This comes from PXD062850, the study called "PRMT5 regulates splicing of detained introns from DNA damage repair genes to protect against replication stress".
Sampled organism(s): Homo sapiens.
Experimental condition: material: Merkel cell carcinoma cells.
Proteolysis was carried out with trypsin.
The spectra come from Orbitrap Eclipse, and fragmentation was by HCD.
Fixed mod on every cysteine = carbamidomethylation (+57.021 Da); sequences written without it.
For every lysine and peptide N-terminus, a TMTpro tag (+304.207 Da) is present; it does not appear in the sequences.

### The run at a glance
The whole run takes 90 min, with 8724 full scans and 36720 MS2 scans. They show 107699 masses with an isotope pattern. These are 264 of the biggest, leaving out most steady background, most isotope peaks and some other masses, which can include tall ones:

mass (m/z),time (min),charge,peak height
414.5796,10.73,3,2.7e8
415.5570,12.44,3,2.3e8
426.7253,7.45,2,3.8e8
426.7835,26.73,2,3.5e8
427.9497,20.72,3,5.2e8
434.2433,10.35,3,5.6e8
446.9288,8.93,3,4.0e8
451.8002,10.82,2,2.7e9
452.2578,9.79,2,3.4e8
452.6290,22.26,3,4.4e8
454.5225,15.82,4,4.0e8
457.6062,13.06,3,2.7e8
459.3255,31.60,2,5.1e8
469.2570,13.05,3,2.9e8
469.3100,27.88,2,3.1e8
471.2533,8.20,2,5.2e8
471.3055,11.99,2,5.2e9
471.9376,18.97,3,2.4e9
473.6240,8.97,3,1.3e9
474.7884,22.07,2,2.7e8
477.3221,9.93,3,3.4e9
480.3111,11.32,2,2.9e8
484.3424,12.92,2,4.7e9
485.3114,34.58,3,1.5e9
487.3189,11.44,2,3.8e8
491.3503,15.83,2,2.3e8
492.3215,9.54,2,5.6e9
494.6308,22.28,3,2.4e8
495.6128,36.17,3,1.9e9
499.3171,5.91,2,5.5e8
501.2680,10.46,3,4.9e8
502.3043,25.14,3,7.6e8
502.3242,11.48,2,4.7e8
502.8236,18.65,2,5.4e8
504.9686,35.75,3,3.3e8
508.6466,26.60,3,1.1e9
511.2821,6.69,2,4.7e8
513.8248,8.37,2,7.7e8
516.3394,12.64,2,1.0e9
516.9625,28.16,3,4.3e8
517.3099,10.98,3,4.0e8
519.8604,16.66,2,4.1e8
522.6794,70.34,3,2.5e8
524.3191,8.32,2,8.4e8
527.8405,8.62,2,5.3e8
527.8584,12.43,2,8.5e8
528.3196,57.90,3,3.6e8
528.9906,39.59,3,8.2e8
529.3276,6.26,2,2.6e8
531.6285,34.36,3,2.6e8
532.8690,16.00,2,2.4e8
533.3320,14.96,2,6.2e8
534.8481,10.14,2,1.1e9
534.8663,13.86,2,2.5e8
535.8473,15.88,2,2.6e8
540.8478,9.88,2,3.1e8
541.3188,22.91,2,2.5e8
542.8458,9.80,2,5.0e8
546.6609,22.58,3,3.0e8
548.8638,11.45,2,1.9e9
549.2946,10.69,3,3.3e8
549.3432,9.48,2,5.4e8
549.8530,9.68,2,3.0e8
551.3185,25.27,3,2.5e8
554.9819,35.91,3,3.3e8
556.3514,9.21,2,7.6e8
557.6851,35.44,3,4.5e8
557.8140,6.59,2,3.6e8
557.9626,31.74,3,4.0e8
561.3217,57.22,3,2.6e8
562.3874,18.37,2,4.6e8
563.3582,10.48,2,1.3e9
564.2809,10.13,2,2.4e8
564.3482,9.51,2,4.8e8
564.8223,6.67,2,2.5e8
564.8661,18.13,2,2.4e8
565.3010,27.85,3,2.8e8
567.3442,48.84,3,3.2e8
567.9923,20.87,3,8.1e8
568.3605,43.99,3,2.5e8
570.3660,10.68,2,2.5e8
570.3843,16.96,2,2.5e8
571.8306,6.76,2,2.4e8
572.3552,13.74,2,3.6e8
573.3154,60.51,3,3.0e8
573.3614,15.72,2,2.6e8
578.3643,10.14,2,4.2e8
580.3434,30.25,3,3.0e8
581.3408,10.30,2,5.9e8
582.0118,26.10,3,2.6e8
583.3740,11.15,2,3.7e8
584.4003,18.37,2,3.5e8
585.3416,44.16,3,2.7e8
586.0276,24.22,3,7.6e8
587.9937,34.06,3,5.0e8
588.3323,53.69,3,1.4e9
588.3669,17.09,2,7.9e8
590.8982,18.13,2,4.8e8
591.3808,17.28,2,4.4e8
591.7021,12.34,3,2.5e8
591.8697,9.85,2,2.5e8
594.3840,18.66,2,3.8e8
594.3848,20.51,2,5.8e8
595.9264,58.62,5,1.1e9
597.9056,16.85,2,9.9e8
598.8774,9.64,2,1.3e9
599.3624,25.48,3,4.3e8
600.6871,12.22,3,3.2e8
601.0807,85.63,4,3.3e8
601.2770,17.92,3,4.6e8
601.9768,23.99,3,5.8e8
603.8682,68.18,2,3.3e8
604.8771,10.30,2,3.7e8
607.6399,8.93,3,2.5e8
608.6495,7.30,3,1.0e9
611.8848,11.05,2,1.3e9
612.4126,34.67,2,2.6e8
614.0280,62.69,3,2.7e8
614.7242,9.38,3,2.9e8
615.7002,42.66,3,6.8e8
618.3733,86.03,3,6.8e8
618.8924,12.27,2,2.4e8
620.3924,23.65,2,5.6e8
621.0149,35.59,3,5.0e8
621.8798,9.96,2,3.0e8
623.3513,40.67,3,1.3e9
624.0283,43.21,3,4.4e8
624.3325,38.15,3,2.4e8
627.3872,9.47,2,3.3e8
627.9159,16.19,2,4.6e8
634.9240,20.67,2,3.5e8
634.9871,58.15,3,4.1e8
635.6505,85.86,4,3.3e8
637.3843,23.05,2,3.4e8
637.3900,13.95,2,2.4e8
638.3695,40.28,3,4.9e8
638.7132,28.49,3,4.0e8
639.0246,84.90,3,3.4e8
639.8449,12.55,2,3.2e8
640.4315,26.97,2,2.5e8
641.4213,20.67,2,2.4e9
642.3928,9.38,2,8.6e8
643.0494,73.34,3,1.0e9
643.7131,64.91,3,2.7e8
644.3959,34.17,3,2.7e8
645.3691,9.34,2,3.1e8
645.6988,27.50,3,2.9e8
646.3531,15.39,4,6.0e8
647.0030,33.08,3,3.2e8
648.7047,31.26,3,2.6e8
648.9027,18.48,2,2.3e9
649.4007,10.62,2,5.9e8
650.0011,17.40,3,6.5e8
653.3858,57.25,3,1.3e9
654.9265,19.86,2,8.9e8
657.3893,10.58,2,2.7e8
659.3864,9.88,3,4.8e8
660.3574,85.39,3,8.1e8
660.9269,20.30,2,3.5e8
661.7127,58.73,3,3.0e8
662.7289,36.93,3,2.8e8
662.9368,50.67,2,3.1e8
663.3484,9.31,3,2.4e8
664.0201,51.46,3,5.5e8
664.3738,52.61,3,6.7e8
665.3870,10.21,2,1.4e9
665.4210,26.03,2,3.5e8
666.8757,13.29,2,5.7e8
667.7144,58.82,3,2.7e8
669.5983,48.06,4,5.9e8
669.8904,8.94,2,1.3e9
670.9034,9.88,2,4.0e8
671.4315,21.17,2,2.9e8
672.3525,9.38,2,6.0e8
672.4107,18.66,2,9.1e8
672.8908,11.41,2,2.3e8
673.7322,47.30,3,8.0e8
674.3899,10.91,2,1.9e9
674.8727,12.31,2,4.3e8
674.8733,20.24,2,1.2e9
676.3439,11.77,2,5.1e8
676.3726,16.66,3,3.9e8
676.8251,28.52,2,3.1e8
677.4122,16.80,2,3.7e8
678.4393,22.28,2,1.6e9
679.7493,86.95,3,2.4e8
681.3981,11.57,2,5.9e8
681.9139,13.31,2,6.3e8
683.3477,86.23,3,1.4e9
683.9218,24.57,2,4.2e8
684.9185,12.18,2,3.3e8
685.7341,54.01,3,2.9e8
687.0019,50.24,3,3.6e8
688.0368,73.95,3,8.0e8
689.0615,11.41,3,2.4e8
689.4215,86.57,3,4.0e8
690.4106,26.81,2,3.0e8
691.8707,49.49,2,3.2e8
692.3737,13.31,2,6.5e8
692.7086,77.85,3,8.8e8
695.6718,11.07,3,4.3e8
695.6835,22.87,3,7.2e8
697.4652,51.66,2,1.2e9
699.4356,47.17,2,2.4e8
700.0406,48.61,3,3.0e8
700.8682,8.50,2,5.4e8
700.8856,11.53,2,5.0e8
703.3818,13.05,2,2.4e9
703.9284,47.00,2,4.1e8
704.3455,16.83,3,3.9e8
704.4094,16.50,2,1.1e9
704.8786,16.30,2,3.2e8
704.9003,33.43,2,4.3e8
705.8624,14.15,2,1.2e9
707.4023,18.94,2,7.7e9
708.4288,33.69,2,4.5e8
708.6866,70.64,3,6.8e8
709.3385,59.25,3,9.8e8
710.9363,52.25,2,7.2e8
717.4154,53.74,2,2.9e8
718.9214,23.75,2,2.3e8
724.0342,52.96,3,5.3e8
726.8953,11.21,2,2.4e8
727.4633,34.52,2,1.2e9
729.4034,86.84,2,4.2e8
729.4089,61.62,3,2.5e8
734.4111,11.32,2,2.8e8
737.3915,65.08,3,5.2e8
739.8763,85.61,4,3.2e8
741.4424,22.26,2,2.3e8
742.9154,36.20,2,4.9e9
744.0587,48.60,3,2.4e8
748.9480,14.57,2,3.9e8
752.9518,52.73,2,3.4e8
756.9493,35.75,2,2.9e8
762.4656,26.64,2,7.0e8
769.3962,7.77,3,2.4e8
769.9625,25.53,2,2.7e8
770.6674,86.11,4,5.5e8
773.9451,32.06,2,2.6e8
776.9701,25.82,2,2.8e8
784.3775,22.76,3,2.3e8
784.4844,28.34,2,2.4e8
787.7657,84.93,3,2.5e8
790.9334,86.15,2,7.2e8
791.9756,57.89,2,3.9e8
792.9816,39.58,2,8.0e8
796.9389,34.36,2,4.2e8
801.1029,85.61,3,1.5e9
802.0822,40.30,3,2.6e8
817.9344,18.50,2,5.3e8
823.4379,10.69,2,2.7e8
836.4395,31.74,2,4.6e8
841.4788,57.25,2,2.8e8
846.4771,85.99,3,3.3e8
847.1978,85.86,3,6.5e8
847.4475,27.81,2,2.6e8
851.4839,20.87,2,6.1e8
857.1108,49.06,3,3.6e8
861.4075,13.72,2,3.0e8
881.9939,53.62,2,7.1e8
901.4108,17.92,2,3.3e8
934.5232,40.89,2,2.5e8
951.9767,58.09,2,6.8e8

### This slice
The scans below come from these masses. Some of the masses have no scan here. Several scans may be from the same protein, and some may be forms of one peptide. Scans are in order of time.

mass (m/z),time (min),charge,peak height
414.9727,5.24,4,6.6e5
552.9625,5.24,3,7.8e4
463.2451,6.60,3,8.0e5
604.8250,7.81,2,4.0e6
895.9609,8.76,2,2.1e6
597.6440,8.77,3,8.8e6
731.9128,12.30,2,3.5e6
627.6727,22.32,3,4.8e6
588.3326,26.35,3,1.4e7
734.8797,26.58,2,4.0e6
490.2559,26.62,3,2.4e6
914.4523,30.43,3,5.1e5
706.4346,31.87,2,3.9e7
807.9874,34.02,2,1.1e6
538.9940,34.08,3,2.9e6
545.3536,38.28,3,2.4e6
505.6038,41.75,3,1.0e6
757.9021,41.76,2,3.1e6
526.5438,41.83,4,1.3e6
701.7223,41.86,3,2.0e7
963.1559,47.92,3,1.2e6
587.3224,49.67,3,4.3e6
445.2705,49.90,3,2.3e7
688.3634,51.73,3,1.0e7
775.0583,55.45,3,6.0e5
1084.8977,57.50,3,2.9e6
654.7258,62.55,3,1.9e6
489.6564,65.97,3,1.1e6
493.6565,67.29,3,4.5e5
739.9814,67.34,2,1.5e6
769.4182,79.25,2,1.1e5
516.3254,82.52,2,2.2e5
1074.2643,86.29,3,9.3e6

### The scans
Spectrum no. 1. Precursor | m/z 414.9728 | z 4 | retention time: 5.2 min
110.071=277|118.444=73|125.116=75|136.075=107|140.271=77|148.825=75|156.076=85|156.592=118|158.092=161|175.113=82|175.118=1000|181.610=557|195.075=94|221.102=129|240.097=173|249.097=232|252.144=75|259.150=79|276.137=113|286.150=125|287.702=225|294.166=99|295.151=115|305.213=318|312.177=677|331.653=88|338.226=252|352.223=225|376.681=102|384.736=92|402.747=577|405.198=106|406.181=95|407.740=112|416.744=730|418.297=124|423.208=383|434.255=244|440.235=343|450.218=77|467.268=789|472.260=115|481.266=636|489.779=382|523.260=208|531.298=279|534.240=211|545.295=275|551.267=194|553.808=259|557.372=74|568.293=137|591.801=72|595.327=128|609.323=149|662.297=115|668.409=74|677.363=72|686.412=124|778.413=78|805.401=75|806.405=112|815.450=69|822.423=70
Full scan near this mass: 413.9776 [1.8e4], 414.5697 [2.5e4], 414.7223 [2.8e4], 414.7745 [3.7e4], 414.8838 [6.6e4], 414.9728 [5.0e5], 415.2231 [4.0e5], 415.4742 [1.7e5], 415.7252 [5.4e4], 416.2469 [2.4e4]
Peak labels:
y1 +R 175.118
y2 +H 312.177
y2^2 156.592
y3 +Q 440.235
y4 +Q 568.293
b1 +L 418.297
b2^2 +R 287.702
b3^2 +E 352.223
b4^2 +E 416.744
b5^2 +E 481.266
b6^2 +Q 545.295
b7^2 +Q 609.323
y1-17 158.092
y2-18 294.166
y2-17 295.151
y3-17 423.208
y4-17 551.267
y4-17^2 276.137
b2-17 557.372
b3-17 686.412
b4-17 815.450
b4-18^2 407.740
b5-18^2 472.260
int RE 286.150
imm H 110.071
tag ion 305.213
Interpretation: LREEEQQQHR
Conf.: 99%
Alternatives: none
From: Inner nuclear membrane protein Man1 (LEMD3, Q9Y2U8)

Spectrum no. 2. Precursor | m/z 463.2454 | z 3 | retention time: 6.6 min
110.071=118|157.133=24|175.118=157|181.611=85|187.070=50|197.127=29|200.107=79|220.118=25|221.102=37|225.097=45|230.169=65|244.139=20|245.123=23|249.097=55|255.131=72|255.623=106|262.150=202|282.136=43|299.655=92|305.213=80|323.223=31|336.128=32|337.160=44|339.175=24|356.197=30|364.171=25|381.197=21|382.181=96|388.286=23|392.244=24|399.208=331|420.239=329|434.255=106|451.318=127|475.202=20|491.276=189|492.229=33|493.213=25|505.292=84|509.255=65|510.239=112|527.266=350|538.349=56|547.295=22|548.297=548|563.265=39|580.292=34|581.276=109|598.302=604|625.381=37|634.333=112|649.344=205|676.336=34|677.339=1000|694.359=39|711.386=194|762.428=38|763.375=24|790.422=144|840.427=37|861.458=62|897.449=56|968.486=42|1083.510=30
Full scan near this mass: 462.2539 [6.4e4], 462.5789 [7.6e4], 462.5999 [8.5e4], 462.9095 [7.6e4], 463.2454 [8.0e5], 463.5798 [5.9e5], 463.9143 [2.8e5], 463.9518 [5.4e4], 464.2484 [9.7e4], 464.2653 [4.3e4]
Peak labels:
y1 +R 175.118
y2 +S 262.150
y3 +H 399.208
y3^2 200.107
y4 +Q 527.266
y5 +A 598.302
y5^2 299.655
y6 +L 711.386
y6^2 356.197
y7 +E 840.427
y8 +G 897.449
y9 +A 968.486
b1 +D 420.239
b2 +A 491.276
b3 +G 548.297
b4 +E 677.339
b5 +L 790.422
b6 +A 861.458
y2-18 244.139
y2-17 245.123
y3-18 381.197
y3-17 382.181
y4-18 509.255
y4-17 510.239
y4-18^2 255.131
y4-17^2 255.623
y5-18 580.292
y5-17 581.276
y6-17 694.359
a1 392.244
a4 649.344
a5 762.428
int GE 187.070
int HS 225.097
int AQH 337.160
imm H 110.071
tag ion 305.213
Interpretation: DAGELAQHSR
Conf.: 99%
Alternatives: none
From: Zinc finger protein 581 (ZNF581, Q9P0T4)

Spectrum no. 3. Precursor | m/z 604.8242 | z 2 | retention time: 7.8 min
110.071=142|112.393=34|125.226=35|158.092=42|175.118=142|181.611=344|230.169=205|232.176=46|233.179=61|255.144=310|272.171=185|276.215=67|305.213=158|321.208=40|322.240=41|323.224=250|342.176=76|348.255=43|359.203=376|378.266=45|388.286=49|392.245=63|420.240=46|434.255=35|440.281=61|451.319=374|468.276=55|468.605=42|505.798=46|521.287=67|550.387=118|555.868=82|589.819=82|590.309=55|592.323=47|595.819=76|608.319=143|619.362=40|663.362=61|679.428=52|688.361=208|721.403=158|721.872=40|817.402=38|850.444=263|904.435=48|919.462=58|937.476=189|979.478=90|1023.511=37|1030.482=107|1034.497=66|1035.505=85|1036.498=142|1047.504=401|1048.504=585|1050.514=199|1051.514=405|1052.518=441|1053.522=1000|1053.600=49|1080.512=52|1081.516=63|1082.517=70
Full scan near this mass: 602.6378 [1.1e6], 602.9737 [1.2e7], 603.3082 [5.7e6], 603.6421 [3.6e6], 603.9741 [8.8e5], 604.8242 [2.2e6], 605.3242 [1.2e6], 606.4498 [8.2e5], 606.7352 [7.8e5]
Peak labels:
y1 +R 175.118
y2 +P 272.171
y3 +S 359.203
y6 +SLE 688.361
y7 +E 817.402
b1 +S 392.245
b2 +E 521.287
b3 +S 608.319
b4 +L 721.403
b5 +E 850.444
b6 +S 937.476
y1-17 158.092
y2-17 255.144
y3-17 342.176
b3-18 590.309
b6-18 919.462
prec-18^2 595.819
tag ion 305.213
Interpretation: SESLESPR
Conf.: 99%
Alternatives: none
From: Rho guanine nucleotide exchange factor 2 (ARHGEF2, Q92974)

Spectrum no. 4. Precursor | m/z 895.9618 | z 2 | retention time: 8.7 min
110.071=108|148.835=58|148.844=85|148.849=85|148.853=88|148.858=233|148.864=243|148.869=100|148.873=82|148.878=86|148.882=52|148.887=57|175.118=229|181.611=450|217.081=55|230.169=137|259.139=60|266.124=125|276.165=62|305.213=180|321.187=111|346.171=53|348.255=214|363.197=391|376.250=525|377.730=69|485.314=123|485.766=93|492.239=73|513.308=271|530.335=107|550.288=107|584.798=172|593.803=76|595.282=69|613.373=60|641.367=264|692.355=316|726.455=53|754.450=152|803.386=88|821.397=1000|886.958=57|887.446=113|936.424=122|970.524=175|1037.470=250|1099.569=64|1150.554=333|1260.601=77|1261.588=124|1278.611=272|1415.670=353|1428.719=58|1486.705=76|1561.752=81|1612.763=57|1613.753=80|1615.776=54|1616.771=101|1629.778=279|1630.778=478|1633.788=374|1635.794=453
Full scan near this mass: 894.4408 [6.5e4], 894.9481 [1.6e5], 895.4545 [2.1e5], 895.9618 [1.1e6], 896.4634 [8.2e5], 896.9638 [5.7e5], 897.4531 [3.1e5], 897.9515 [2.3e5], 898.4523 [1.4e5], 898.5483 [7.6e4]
Peak labels:
y1 +R 175.118
y2 +T 276.165
y3 +S 363.197
y4 +E 492.239
y6 +SL 692.355
y7 +E 821.397
y8 +D 936.424
y9 +T 1037.470
y10 +I 1150.554
y11 +Q 1278.611
y12 +H 1415.670
b1 +A 376.250
b2 +H 513.308
b3 +Q 641.367
b4 +I 754.450
b6 +TD 970.524
b6^2 485.766
b7 +E 1099.569
b7^2 550.288
b8^2 +S 593.803
b10 +LE 1428.719
y2-17 259.139
y3-17 346.171
y7-18 803.386
y11-18 1260.601
y11-17 1261.588
b8-18^2 584.798
a1 348.255
a2 485.314
a3 613.373
a4 726.455
prec-18^2 886.958
prec-17^2 887.446
int TD 217.081
int HQ 266.124
imm H 110.071
tag ion 305.213
Interpretation: AHQITDESLESTR
Conf.: 99%
Alternatives: none
From: Synaptosomal-associated protein 23 (SNAP23, O00161)

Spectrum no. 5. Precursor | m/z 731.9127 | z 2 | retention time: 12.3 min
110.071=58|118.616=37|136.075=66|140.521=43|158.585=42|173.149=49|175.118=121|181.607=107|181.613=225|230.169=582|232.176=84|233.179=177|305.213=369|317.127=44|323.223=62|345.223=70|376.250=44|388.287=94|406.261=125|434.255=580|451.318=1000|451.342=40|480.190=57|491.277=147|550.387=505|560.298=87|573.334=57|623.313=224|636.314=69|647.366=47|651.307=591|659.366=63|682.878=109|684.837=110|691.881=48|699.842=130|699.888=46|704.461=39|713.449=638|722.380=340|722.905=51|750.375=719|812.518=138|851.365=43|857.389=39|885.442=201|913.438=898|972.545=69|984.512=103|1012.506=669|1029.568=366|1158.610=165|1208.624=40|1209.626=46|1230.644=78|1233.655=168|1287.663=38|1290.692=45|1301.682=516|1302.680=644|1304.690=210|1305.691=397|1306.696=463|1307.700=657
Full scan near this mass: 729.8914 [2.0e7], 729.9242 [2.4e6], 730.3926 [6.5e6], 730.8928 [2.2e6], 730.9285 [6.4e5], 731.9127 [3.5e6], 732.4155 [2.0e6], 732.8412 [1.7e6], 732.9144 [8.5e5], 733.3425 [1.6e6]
Peak labels:
y1 +K 451.318
y2 +V 550.387
y3 +Y 713.449
y4 +V 812.518
y5 +C 972.545
y6 +G 1029.568
b1 +E 434.255
b2 +G 491.277
b3 +C 651.307
b4 +V 750.375
b5 +Y 913.438
b6 +V 1012.506
a1 406.261
a3 623.313
a4 722.380
a5 885.442
a6 984.512
prec-18^2 722.905
int GCV 317.127
int GCVY 480.190
imm Y 136.075
tag ion 305.213
Interpretation: EGCVYVK
Conf.: 99%
Alternatives: none
From: Inner nuclear membrane protein Man1 (LEMD3, Q9Y2U8)

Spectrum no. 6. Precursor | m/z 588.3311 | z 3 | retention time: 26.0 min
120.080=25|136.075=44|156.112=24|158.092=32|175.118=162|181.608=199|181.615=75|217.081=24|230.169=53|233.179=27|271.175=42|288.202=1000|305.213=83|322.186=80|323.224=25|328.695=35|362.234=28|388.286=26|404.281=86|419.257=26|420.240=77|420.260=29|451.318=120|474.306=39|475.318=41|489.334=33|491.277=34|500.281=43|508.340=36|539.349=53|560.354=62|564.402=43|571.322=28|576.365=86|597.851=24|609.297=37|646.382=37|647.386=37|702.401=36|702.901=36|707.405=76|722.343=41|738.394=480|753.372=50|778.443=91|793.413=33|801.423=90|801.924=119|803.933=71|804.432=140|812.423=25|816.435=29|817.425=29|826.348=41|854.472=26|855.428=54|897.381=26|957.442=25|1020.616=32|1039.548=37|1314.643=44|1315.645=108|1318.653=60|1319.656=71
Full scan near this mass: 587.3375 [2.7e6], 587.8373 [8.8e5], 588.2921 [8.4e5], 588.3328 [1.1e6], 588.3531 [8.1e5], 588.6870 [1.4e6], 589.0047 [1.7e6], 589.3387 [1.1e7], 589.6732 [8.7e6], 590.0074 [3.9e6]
Peak labels:
y1 +R 175.118
y2 +L 288.202
y4 +PD 500.281
y5^2 +R 328.695
b3 +TLG 576.365
b4 +M 707.405
b5 +A 778.443
b11^2 738.394
y1-17 158.092
y2-17 271.175
y7-17 855.428
y9-17 1039.548
int SE 217.081
tag ion 305.213
Interpretation: TLGMAISERPDLR
Conf.: 99%
Alternatives: none
From: RRP12-like protein (RRP12, Q5JTH9)

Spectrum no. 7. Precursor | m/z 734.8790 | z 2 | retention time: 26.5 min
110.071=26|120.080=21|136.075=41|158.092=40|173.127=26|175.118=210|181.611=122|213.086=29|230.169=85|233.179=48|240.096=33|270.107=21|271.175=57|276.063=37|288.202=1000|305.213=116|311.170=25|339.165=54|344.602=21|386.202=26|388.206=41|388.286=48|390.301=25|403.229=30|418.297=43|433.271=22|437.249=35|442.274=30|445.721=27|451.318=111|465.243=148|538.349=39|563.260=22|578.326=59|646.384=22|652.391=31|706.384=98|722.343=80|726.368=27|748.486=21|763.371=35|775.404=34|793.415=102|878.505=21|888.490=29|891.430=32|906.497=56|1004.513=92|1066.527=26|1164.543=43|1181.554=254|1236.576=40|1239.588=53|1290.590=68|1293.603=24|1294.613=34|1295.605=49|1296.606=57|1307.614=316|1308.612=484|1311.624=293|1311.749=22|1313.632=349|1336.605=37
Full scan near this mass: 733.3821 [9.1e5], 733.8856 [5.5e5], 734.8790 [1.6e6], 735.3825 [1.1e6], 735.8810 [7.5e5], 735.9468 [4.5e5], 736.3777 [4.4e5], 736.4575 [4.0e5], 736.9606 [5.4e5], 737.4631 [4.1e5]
Peak labels:
y1 +R 175.118
y2 +L 288.202
y3 +D 403.229
y4 +C 563.260
y6 +SL 763.371
y7 +Q 891.430
y8 +L 1004.513
b1 +C 465.243
b2 +L 578.326
b3 +Q 706.384
b4 +S 793.415
b5 +L 906.497
b6 +C 1066.527
b7 +D 1181.554
y1-17 158.092
y2-17 271.175
y3-17 386.202
b4-18 775.404
b5-18 888.490
a1 437.249
a5 878.505
prec-17^2 726.368
int CD 276.063
tag ion 305.213
Interpretation: CLQSLCDLR
Conf.: 99%
Alternatives: none
From: RRP12-like protein (RRP12, Q5JTH9)

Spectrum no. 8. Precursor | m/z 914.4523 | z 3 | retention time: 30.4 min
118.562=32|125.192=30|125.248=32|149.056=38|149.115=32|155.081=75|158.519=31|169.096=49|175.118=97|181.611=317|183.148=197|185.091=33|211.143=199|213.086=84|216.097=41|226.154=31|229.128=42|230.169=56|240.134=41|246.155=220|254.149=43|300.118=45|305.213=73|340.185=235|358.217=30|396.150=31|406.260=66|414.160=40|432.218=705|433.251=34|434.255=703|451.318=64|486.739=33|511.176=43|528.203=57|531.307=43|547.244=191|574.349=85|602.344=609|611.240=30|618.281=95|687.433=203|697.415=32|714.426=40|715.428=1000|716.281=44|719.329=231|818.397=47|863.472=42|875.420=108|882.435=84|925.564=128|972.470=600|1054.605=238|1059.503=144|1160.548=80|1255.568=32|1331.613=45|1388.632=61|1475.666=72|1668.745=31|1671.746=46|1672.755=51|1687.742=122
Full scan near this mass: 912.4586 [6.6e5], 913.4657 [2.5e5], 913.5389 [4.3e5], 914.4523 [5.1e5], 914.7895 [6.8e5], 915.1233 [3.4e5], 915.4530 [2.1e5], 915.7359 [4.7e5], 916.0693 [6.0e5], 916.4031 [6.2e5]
Peak labels:
y1 +R 175.118
y2 +A 246.155
y4 +GE 432.218
y5 +N[+0.9840] 547.244
y6 +A 618.281
y7 +T 719.329
y8 +V 818.397
y9 +G 875.420
y10 +P 972.470
y10^2 486.739
y11 +S 1059.503
y12 +T 1160.548
y14 +GN 1331.613
y15 +G 1388.632
y16 +S 1475.666
y18 +PD 1687.742
b1 +E 434.255
b2 +P 531.307
b3 +A 602.344
b4 +L 715.428
b6 +PL 925.564
b7 +E 1054.605
y2-17 229.128
b4-18 697.415
a1 406.260
a3 574.349
a4 687.433
int PG 155.081
int PA 169.096
int LP-28 183.148
int SP 185.091
int LP 211.143
int PD 213.086
int NT 216.097
int PGV 254.149
int PDS 300.118
int PLE 340.185
int PDSGG 414.160
int PDSGGN 528.203
tag ion 305.213
Interpretation: EPALPLEPDSGGNTSPGVTAN[+0.9840]GEAR
Conf.: 99%
Alternatives: none
From: Rho guanine nucleotide exchange factor 2 (ARHGEF2, Q92974)

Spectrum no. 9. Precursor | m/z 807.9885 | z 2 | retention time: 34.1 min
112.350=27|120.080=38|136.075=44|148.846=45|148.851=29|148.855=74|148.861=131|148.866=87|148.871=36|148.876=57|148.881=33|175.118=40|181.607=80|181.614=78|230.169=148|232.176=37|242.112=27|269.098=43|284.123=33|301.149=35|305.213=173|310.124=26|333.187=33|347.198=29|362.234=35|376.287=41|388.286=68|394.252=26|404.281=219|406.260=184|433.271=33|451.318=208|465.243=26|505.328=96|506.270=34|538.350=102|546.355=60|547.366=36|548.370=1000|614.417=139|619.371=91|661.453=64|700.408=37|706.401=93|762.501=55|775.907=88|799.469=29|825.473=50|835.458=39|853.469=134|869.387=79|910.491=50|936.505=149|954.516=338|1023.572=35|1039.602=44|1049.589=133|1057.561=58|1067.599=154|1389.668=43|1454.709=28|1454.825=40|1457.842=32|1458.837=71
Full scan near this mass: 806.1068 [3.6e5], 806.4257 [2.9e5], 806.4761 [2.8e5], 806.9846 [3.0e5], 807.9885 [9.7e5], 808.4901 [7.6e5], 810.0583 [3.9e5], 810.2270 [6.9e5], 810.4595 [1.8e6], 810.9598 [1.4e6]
Peak labels:
y1 +K 451.318
y2 +P 548.370
y3 +I 661.453
y4 +T 762.501
b1 +T 406.260
b2 +V 505.328
b3 +N 619.371
b4 +S 706.401
b5 +F 853.469
b6 +T 954.516
b7 +I 1067.599
b5-18 835.458
b6-18 936.505
b7-18 1049.589
a5 825.473
a7 1039.602
prec-17^2 799.469
int VNS 301.149
imm F 120.080
tag ion 305.213
Interpretation: TVNSFTIPK
Conf.: 99%
Alternatives: none
From: Thyroid transcription factor 1-associated protein 26 (CCDC59, Q9P031)

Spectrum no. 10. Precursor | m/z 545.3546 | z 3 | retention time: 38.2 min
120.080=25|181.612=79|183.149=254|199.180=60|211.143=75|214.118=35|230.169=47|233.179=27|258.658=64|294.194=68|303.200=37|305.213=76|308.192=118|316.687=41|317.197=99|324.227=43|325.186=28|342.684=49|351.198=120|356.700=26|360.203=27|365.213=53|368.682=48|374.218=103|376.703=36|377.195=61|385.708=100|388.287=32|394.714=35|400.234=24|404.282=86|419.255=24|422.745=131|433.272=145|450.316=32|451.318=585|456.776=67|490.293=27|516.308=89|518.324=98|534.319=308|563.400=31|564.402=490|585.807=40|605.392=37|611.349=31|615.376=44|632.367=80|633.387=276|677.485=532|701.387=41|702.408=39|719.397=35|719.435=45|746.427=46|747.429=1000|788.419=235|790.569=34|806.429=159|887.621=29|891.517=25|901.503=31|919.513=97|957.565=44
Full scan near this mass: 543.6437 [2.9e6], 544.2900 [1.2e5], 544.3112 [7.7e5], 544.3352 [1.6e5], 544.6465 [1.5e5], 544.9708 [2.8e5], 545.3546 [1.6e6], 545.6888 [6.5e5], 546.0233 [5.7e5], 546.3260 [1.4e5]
Peak labels:
y1 +K 451.318
y2 +I 564.402
y3 +L 677.485
y4 +I 790.569
y5 +P 887.621
b1 +Q 433.272
b2 +T 534.319
b3 +V 633.387
b4 +N 747.429
b6 +PI 957.565
b2-18 516.308
b3-18 615.376
a3 605.392
a4 719.435
int PI-28 183.149
int PI 211.143
int VN 214.118
int PIL 324.227
int NPI 325.186
tag ion 305.213
Interpretation: QTVNPILIK
Conf.: 99%
Alternatives: none
From: Sulfate transporter (SLC26A2, P50443)

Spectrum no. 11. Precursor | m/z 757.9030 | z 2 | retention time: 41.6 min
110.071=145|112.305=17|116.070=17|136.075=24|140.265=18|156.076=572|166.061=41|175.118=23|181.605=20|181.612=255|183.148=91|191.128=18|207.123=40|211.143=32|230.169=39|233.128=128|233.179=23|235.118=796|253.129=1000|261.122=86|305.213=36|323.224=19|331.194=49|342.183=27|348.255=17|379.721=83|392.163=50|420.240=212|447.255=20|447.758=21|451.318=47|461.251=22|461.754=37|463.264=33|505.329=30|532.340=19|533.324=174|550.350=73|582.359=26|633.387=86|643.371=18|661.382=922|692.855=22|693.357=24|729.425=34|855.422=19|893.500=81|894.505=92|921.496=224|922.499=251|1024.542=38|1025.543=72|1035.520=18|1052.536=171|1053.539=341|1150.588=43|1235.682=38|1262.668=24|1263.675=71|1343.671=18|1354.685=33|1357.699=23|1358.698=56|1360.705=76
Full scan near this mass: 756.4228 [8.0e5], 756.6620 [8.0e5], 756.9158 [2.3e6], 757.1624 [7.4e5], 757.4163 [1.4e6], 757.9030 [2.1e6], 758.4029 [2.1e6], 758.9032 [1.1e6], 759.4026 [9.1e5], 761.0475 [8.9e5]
Peak labels:
y1 +H 156.076
y2 +P 253.129
y4 +PI 463.264
b1 +D 420.240
b2 +L 533.324
b3 +Q 661.382
b5 +PY 921.496
b6 +M 1052.536
b8 +PI 1262.668
y2-18 235.118
b3-18 643.371
a2 505.329
a3 633.387
a5 893.500
a6 1024.542
int PI-28 183.148
int PI 211.143
int PY-28 233.128
int PY 261.122
int MPI 342.183
int PYM 392.163
imm H 110.071
imm Y 136.075
tag ion 305.213
a5 M+1 894.505
b5 M+1 922.499
Interpretation: DLQPYMPIPH
Conf.: 99%
Alternatives: none
From: Inner nuclear membrane protein Man1 (LEMD3, Q9Y2U8)

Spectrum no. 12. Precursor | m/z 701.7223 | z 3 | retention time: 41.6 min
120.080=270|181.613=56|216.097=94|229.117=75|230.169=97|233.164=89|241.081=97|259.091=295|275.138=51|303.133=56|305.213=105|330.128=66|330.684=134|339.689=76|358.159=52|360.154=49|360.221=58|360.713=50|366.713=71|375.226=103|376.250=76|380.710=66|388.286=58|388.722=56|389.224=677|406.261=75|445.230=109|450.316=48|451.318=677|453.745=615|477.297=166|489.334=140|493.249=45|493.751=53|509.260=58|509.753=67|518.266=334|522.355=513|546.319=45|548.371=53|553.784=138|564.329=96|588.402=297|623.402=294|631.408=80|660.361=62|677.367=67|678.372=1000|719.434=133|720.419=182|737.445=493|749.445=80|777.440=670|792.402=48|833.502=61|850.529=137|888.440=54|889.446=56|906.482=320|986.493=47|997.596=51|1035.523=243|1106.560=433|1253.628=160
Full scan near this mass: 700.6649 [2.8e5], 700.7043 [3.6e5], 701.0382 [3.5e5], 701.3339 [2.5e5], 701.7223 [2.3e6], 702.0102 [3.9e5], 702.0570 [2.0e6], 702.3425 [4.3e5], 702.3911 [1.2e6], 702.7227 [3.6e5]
Peak labels:
y1 +K 451.318
y2 +A 522.355
y3 +T 623.402
y4 +N 737.445
y5 +I 850.529
y6 +F 997.596
b1 +T 406.261
b2 +A 477.297
b3 +S 564.329
b4 +N 678.372
b5 +V 777.440
b6 +E 906.482
b7 +E 1035.523
b8 +A 1106.560
b9 +F 1253.628
y4-18 719.434
y4-17 720.419
y4-18^2 360.221
y4-17^2 360.713
y5-17 833.502
b3-18 546.319
b4-18 660.361
a5 749.445
int NT 216.097
int VE 229.117
int EE-18 241.081
int EE 259.091
int EEA 330.128
int VEE 358.159
imm F 120.080
tag ion 305.213
Interpretation: TASNVEEAFINTAK
Conf.: 99%
Alternatives: none
From: Ras-related protein Rab-2A (RAB2A, P61019)

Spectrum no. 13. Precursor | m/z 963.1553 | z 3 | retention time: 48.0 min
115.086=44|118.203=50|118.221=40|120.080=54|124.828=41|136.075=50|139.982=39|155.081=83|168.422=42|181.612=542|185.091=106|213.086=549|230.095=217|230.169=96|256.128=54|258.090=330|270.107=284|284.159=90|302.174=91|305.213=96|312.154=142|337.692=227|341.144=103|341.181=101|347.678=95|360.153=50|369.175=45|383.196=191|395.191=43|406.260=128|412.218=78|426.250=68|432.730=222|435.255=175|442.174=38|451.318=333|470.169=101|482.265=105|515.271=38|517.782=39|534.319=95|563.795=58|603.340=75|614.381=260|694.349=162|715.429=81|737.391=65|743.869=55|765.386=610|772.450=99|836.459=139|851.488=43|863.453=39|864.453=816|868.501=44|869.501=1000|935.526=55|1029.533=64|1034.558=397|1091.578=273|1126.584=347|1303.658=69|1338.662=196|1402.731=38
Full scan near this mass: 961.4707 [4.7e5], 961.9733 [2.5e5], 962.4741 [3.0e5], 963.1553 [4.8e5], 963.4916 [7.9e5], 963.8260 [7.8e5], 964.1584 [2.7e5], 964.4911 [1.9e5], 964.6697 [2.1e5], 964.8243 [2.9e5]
Peak labels:
y1 +K 451.318
y2 +Y 614.381
y3 +T 715.429
y4 +G 772.450
y5 +P 869.501
y5^2 435.255
y6 +C 1029.533
y6^2 515.271
y7 +P 1126.584
y7^2 563.795
y9 +PD 1338.662
b1 +T 406.260
b2 +Q 534.319
b3 +C 694.349
b4 +A 765.386
b5 +V 864.453
b7 +VA 1034.558
b8 +G 1091.578
b10 +PD 1303.658
b11 +V 1402.731
y5-18 851.488
y5-18^2 426.250
a4 737.391
a5 836.459
int GP 155.081
int PD-28 185.091
int PD 213.086
int PC-28 230.095
int PGT 256.128
int PC 258.090
int GPD 270.107
int PDV 312.154
int AGPD 341.144
int FPD 360.153
int GPDV 369.175
int PDPC 470.169
imm F 120.080
imm Y 136.075
tag ion 305.213
Interpretation: TQCAVVAGPDVFPDPCPGTYK
Conf.: 99%
Alternatives: none
From: Adhesion G protein-coupled receptor L3 (ADGRL3, Q9HAR2)

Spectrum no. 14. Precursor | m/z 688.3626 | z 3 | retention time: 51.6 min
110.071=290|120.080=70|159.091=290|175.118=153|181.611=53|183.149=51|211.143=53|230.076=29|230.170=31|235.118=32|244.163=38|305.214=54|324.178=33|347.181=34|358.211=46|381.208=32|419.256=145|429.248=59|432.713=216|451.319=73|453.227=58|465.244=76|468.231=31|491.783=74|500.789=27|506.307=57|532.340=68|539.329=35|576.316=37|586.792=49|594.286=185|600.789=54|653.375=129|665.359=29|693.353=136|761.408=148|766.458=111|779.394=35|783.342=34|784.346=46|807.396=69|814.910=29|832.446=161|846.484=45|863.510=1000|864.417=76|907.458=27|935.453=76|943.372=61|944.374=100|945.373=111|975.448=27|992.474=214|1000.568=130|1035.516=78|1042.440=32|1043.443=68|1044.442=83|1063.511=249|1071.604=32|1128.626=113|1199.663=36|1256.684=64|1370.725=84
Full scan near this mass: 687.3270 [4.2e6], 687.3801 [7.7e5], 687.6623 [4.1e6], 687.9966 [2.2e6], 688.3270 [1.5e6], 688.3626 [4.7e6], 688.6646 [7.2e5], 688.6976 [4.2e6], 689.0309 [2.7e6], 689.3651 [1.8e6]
Peak labels:
y1 +R 175.118
y4 +AFL 506.307
y5 +F 653.375
y6 +L 766.458
y7 +P 863.510
y8 +H 1000.568
y8^2 500.789
y9 +A 1071.604
y10 +G 1128.626
y11 +A 1199.663
y12 +G 1256.684
y13 +N 1370.725
b1 +C 465.244
b2 +E 594.286
b3 +V 693.353
b4 +N 807.396
b5 +G 864.417
b6 +A 935.453
b7 +G 992.474
b8 +A 1063.511
b9^2 +H 600.789
b12^2 +PLF 779.394
b13^2 +A 814.910
y7-17 846.484
b7-17 975.448
a3 665.359
a6 907.458
a8 1035.516
int PL-28 183.149
int PL 211.143
int HP 235.118
int PLF 358.211
int PLFA 429.248
int PLFAF 576.316
imm H 110.071
imm F 120.080
tag ion 305.214
Interpretation: CEVNGAGAHPLFAFLR
Conf.: 99%
Alternatives: none
From: Glutathione peroxidase 1 (GPX1, P07203)
Another precursor seems to contribute: NINDAWVCTNDMFR, charge 3, m/z 687.32; its peaks: y3 453.227, b2 532.340, b4 761.408, y6 783.342, b5 832.446, y7 943.372, y8 1042.440

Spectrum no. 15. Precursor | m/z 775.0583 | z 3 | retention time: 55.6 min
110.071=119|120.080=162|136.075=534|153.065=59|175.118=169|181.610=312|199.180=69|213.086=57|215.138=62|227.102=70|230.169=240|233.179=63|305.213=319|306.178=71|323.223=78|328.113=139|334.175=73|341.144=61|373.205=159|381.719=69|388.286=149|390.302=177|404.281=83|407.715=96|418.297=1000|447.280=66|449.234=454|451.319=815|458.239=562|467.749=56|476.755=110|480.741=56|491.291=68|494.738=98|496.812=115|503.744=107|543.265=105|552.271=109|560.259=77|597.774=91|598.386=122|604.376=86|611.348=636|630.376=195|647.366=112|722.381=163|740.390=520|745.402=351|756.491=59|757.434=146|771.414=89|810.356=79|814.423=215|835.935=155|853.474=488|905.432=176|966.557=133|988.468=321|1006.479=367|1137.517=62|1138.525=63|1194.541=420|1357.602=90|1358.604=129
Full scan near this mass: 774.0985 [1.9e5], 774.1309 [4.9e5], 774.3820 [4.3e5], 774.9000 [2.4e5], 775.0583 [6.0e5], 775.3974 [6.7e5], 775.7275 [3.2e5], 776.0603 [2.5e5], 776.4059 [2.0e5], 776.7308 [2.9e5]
Peak labels:
y1 +K 451.319
y2 +C 611.348
y2^2 306.178
y3 +E 740.390
y4 +I 853.474
y5 +I 966.557
b1 +L 418.297
b3 +PD 630.376
b4 +D 745.402
b5 +C 905.432
b6 +T 1006.479
b7 +M 1137.517
b8 +G 1194.541
b9 +Y 1357.602
y3-18 722.381
b6-18 988.468
a1 390.302
int PD 213.086
int PDD 328.113
int GYI 334.175
imm Y 136.075
tag ion 305.213
b7 M+1 1138.525
b9 M+1 1358.604
Interpretation: LPDDCTMGYIIECK
Conf.: 99%
Alternatives: none
From: Beta-1,3-N-acetylglucosaminyltransferase manic fringe (MFNG, O00587)

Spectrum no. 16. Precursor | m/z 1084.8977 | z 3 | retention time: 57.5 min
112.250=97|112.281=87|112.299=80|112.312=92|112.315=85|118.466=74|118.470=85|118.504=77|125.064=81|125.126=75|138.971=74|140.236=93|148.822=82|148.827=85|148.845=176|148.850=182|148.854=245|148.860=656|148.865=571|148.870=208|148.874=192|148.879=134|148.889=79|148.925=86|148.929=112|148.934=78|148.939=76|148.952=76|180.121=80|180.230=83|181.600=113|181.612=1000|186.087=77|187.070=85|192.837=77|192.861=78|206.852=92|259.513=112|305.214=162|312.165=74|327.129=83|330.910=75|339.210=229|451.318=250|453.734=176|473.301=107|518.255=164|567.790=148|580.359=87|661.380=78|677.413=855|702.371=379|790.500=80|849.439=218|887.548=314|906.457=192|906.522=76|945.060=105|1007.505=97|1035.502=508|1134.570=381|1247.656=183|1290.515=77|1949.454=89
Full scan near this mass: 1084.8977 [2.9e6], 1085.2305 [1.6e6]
Peak labels:
y1 +K 451.318
y2 +E 580.359
y3 +P 677.413
y3^2 339.210
y4 +L 790.500
y5 +P 887.548
b2 +PA 473.301
b5 +GGD 702.371
b6 +F 849.439
b7 +G 906.457
b8 +E 1035.502
b9 +V 1134.570
b10 +L 1247.656
a8 1007.505
int AGG 186.087
tag ion 305.214
Interpretation: PAGGDFGEVLNSAANASATTTEPLPEK
Conf.: 90%
Alternatives: none
From: Tumor protein D52 (TPD52, P55327)

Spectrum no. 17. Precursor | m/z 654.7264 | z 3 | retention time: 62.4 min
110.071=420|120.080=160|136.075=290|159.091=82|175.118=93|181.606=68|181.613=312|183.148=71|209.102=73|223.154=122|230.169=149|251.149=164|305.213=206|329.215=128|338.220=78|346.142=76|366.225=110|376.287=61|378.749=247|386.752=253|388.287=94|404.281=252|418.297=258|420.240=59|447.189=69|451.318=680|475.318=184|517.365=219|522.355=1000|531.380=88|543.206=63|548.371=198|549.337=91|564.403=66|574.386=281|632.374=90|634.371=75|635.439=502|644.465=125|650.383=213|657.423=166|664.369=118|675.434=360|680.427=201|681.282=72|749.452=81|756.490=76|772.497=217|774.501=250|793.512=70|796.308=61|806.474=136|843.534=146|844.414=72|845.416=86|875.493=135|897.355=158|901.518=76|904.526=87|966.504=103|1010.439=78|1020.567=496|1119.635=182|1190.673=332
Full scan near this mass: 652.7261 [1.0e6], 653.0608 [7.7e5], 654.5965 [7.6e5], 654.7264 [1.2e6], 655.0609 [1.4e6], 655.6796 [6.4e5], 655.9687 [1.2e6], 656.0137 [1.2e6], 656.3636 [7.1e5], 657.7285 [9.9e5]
Peak labels:
y1 +K 451.318
y2 +A 522.355
y3 +L 635.439
y4 +H 772.497
y4^2 386.752
y5 +A 843.534
b1 +V 404.281
b2 +A 475.318
b3 +V 574.386
b4 +T 675.434
b5 +V 774.501
b7 +MD 1020.567
b8 +V 1119.635
b9 +A 1190.673
b10^2 +H 664.369
b4-18 657.423
b5-18 756.490
a1 376.287
int AH 209.102
int HL-28 223.154
int HL 251.149
int VMD 346.142
int TVMD 447.189
imm H 110.071
tag ion 305.213
Interpretation: VAVTVMDVAHLAK
Conf.: 99%
Alternatives: none
From: RRP12-like protein (RRP12, Q5JTH9)

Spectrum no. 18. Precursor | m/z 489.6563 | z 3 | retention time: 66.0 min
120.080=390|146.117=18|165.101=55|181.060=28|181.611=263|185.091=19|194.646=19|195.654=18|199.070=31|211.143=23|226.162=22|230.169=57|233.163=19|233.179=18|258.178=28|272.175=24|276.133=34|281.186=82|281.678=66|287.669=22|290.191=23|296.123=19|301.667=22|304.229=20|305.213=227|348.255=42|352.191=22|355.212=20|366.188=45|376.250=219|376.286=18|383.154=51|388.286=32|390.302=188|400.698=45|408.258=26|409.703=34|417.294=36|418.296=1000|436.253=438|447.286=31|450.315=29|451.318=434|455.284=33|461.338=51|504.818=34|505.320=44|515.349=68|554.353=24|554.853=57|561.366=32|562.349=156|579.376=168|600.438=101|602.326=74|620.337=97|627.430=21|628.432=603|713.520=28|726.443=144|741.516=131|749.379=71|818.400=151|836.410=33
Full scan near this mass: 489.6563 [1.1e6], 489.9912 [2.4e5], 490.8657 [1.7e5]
Peak labels:
y1 +K 451.318
y1^2 226.162
y2 +Q 579.376
y2^2 290.191
y3 +F 726.443
b1 +I 418.296
b2 +P 515.349
b3 +L 628.432
b4 +I 741.516
y2-18 561.366
y2-17 562.349
y2-17^2 281.678
y3-17^2 355.212
a1 390.302
a3 600.438
a4 713.520
int PL 211.143
int FQ 276.133
imm F 120.080
tag ion 305.213
Interpretation: IPLIFQK
Conf.: 99%
Alternatives: none
From: Rho GTPase-activating protein 18 (ARHGAP18, Q8N392)

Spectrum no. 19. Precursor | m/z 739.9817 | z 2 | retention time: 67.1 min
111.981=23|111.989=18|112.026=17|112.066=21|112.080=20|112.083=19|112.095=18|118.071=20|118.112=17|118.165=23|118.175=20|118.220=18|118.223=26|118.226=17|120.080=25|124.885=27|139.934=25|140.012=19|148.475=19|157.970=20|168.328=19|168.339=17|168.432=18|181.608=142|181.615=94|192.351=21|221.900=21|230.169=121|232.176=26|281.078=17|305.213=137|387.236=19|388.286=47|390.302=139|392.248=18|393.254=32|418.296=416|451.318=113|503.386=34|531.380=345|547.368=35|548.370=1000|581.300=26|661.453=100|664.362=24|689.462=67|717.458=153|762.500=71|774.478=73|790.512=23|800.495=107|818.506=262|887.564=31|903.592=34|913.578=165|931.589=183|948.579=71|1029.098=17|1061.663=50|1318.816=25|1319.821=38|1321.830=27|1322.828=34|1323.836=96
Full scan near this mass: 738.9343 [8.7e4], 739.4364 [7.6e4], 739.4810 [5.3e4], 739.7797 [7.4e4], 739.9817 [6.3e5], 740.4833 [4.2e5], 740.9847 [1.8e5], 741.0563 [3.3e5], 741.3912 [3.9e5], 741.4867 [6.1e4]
Peak labels:
y1 +K 451.318
y2 +P 548.370
y3 +I 661.453
y4 +T 762.500
y5 +W 948.579
y6 +L 1061.663
b1 +L 418.296
b2 +L 531.380
b3 +W 717.458
b4 +T 818.506
b5 +I 931.589
b4-18 800.495
b5-18 913.578
a1 390.302
a2 503.386
a3 689.462
a4 790.512
a5 903.592
tag ion 305.213
Interpretation: LLWTIPK
Conf.: 99%
Alternatives: none
From: Rho GTPase-activating protein 18 (ARHGAP18, Q8N392)

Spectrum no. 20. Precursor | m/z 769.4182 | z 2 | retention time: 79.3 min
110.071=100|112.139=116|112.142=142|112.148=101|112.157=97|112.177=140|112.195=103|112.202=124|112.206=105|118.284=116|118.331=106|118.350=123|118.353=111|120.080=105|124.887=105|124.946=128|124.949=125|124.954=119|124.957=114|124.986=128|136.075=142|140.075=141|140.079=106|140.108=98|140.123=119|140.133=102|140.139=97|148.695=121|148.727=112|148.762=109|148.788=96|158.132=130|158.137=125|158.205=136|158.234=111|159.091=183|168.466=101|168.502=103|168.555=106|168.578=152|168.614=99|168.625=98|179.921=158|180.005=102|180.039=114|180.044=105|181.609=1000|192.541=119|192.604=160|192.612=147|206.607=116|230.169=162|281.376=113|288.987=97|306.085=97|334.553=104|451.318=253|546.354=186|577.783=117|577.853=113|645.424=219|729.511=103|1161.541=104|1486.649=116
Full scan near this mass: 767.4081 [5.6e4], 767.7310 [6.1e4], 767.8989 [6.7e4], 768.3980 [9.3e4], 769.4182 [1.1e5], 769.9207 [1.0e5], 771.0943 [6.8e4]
Peak labels: none
Interpretation: none found

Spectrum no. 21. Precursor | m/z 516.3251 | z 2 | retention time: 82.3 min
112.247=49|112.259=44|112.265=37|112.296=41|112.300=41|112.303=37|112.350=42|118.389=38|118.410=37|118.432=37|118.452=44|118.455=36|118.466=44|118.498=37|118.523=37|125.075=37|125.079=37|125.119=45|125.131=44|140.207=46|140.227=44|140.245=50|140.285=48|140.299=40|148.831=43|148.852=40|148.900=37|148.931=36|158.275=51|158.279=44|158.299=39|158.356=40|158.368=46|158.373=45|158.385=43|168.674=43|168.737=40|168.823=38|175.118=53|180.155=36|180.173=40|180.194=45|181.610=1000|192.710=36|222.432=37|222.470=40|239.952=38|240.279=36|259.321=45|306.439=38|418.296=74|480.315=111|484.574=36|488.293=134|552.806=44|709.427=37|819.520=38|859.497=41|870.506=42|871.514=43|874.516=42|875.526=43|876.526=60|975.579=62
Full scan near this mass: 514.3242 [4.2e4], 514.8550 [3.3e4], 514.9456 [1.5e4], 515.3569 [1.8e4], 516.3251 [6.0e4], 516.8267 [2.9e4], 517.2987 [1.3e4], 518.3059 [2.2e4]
Peak labels: none
Interpretation: unidentified

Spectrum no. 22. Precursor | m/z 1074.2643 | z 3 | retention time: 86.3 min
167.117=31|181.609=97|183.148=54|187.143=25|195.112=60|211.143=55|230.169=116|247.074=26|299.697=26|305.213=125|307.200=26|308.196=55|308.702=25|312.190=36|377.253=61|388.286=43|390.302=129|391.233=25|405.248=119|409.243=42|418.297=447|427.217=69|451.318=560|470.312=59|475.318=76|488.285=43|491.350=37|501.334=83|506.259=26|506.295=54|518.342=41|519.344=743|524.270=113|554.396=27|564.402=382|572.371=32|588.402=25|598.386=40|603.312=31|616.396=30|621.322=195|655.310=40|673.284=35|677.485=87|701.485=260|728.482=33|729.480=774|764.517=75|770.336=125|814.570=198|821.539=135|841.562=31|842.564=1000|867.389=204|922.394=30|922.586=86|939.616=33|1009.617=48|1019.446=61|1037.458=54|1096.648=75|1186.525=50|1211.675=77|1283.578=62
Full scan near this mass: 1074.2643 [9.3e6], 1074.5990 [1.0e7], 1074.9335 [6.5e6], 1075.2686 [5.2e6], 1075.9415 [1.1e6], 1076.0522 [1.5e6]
Peak labels:
y1 +K 451.318
y2 +L 564.402
y3 +L 677.485
y4 +S 764.517
y5 +G 821.539
y6 +T 922.586
y7 +S 1009.617
y8 +S 1096.648
y9 +D 1211.675
b1 +L 418.297
b2 +T 519.344
b3 +P 616.396
b4 +L 729.480
b5 +L 842.564
b6 +P 939.616
b2-18 501.334
b3-18 598.386
a1 390.302
a2 491.350
a3 588.402
a4 701.485
a5 814.570
int PP-28 167.117
int PL-28 183.148
int PP 195.112
int PL 211.143
int DM 247.074
int LPP 308.196
int TPL 312.190
int LPPP 405.248
int PPLT 409.243
int PLTD 427.217
int PPPLT 506.295
int PPLTD 524.270
int PPPLTD 621.322
int PPLTDM 655.310
int PLTDMD 673.284
tag ion 305.213
Interpretation: LTPLLPPPLTDMDSTLDSSTGSLLK
Conf.: 99%
Alternatives: none
From: Inner nuclear membrane protein Man1 (LEMD3, Q9Y2U8)

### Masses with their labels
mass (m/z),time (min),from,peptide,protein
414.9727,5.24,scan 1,LREEEQQQHR,LEMD3
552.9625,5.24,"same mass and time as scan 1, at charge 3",LREEEQQQHR,LEMD3
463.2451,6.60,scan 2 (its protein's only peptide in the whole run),DAGELAQHSR,ZNF581 (rests on one peptide)
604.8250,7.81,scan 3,SESLESPR,ARHGEF2
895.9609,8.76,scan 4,AHQITDESLESTR,SNAP23
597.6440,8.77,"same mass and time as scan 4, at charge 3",AHQITDESLESTR,SNAP23
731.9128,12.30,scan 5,EGCVYVK,LEMD3
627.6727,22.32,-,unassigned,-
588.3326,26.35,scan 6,TLGMAISERPDLR,RRP12
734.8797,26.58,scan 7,CLQSLCDLR,RRP12
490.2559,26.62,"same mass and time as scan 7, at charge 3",CLQSLCDLR,RRP12
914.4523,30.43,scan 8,EPALPLEPDSGGNTSPGVTAN[+0.9840]GEAR,ARHGEF2
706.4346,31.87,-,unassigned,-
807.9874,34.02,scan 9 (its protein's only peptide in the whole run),TVNSFTIPK,CCDC59 (rests on one peptide)
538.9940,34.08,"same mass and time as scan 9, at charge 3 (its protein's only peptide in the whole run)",TVNSFTIPK,CCDC59 (rests on one peptide)
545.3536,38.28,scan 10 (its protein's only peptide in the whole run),QTVNPILIK,SLC26A2 (rests on one peptide)
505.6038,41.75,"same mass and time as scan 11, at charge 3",DLQPYMPIPH,LEMD3
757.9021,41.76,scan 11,DLQPYMPIPH,LEMD3
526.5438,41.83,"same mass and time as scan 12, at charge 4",TASNVEEAFINTAK,RAB2A
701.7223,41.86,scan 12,TASNVEEAFINTAK,RAB2A
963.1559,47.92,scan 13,TQCAVVAGPDVFPDPCPGTYK,ADGRL3
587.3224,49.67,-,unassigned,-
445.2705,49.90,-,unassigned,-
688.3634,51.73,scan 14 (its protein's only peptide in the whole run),CEVNGAGAHPLFAFLR,GPX1 (rests on one peptide)
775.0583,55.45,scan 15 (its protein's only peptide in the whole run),LPDDCTMGYIIECK,MFNG (rests on one peptide)
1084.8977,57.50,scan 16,PAGGDFGEVLNSAANASATTTEPLPEK,TPD52
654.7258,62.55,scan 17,VAVTVMDVAHLAK,RRP12
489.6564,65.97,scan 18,IPLIFQK,ARHGAP18
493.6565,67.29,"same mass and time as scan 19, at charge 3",LLWTIPK,ARHGAP18
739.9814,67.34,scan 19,LLWTIPK,ARHGAP18
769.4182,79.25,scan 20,unassigned,-
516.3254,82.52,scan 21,unassigned,-
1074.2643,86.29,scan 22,LTPLLPPPLTDMDSTLDSSTGSLLK,LEMD3

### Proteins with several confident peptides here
- Scans 1, 5, 11 and 22: 4 peptides of Inner nuclear membrane protein Man1 (LEMD3, Q9Y2U8). These scans cover residues 46-55, 364-388, 689-698 and 831-837 of its 911 residues.
- Scans 3 and 8: 2 peptides of Rho guanine nucleotide exchange factor 2 (ARHGEF2, Q92974). These scans cover residues 643-650 and 682-706 of its 986 residues.
- Scans 6, 7 and 17: 3 peptides of RRP12-like protein (RRP12, Q5JTH9). These scans cover residues 512-520, 646-658 and 968-980 of its 1297 residues.
- Scans 18 and 19: 2 peptides of Rho GTPase-activating protein 18 (ARHGAP18, Q8N392). These scans cover residues 342-348 and 521-527 of its 663 residues.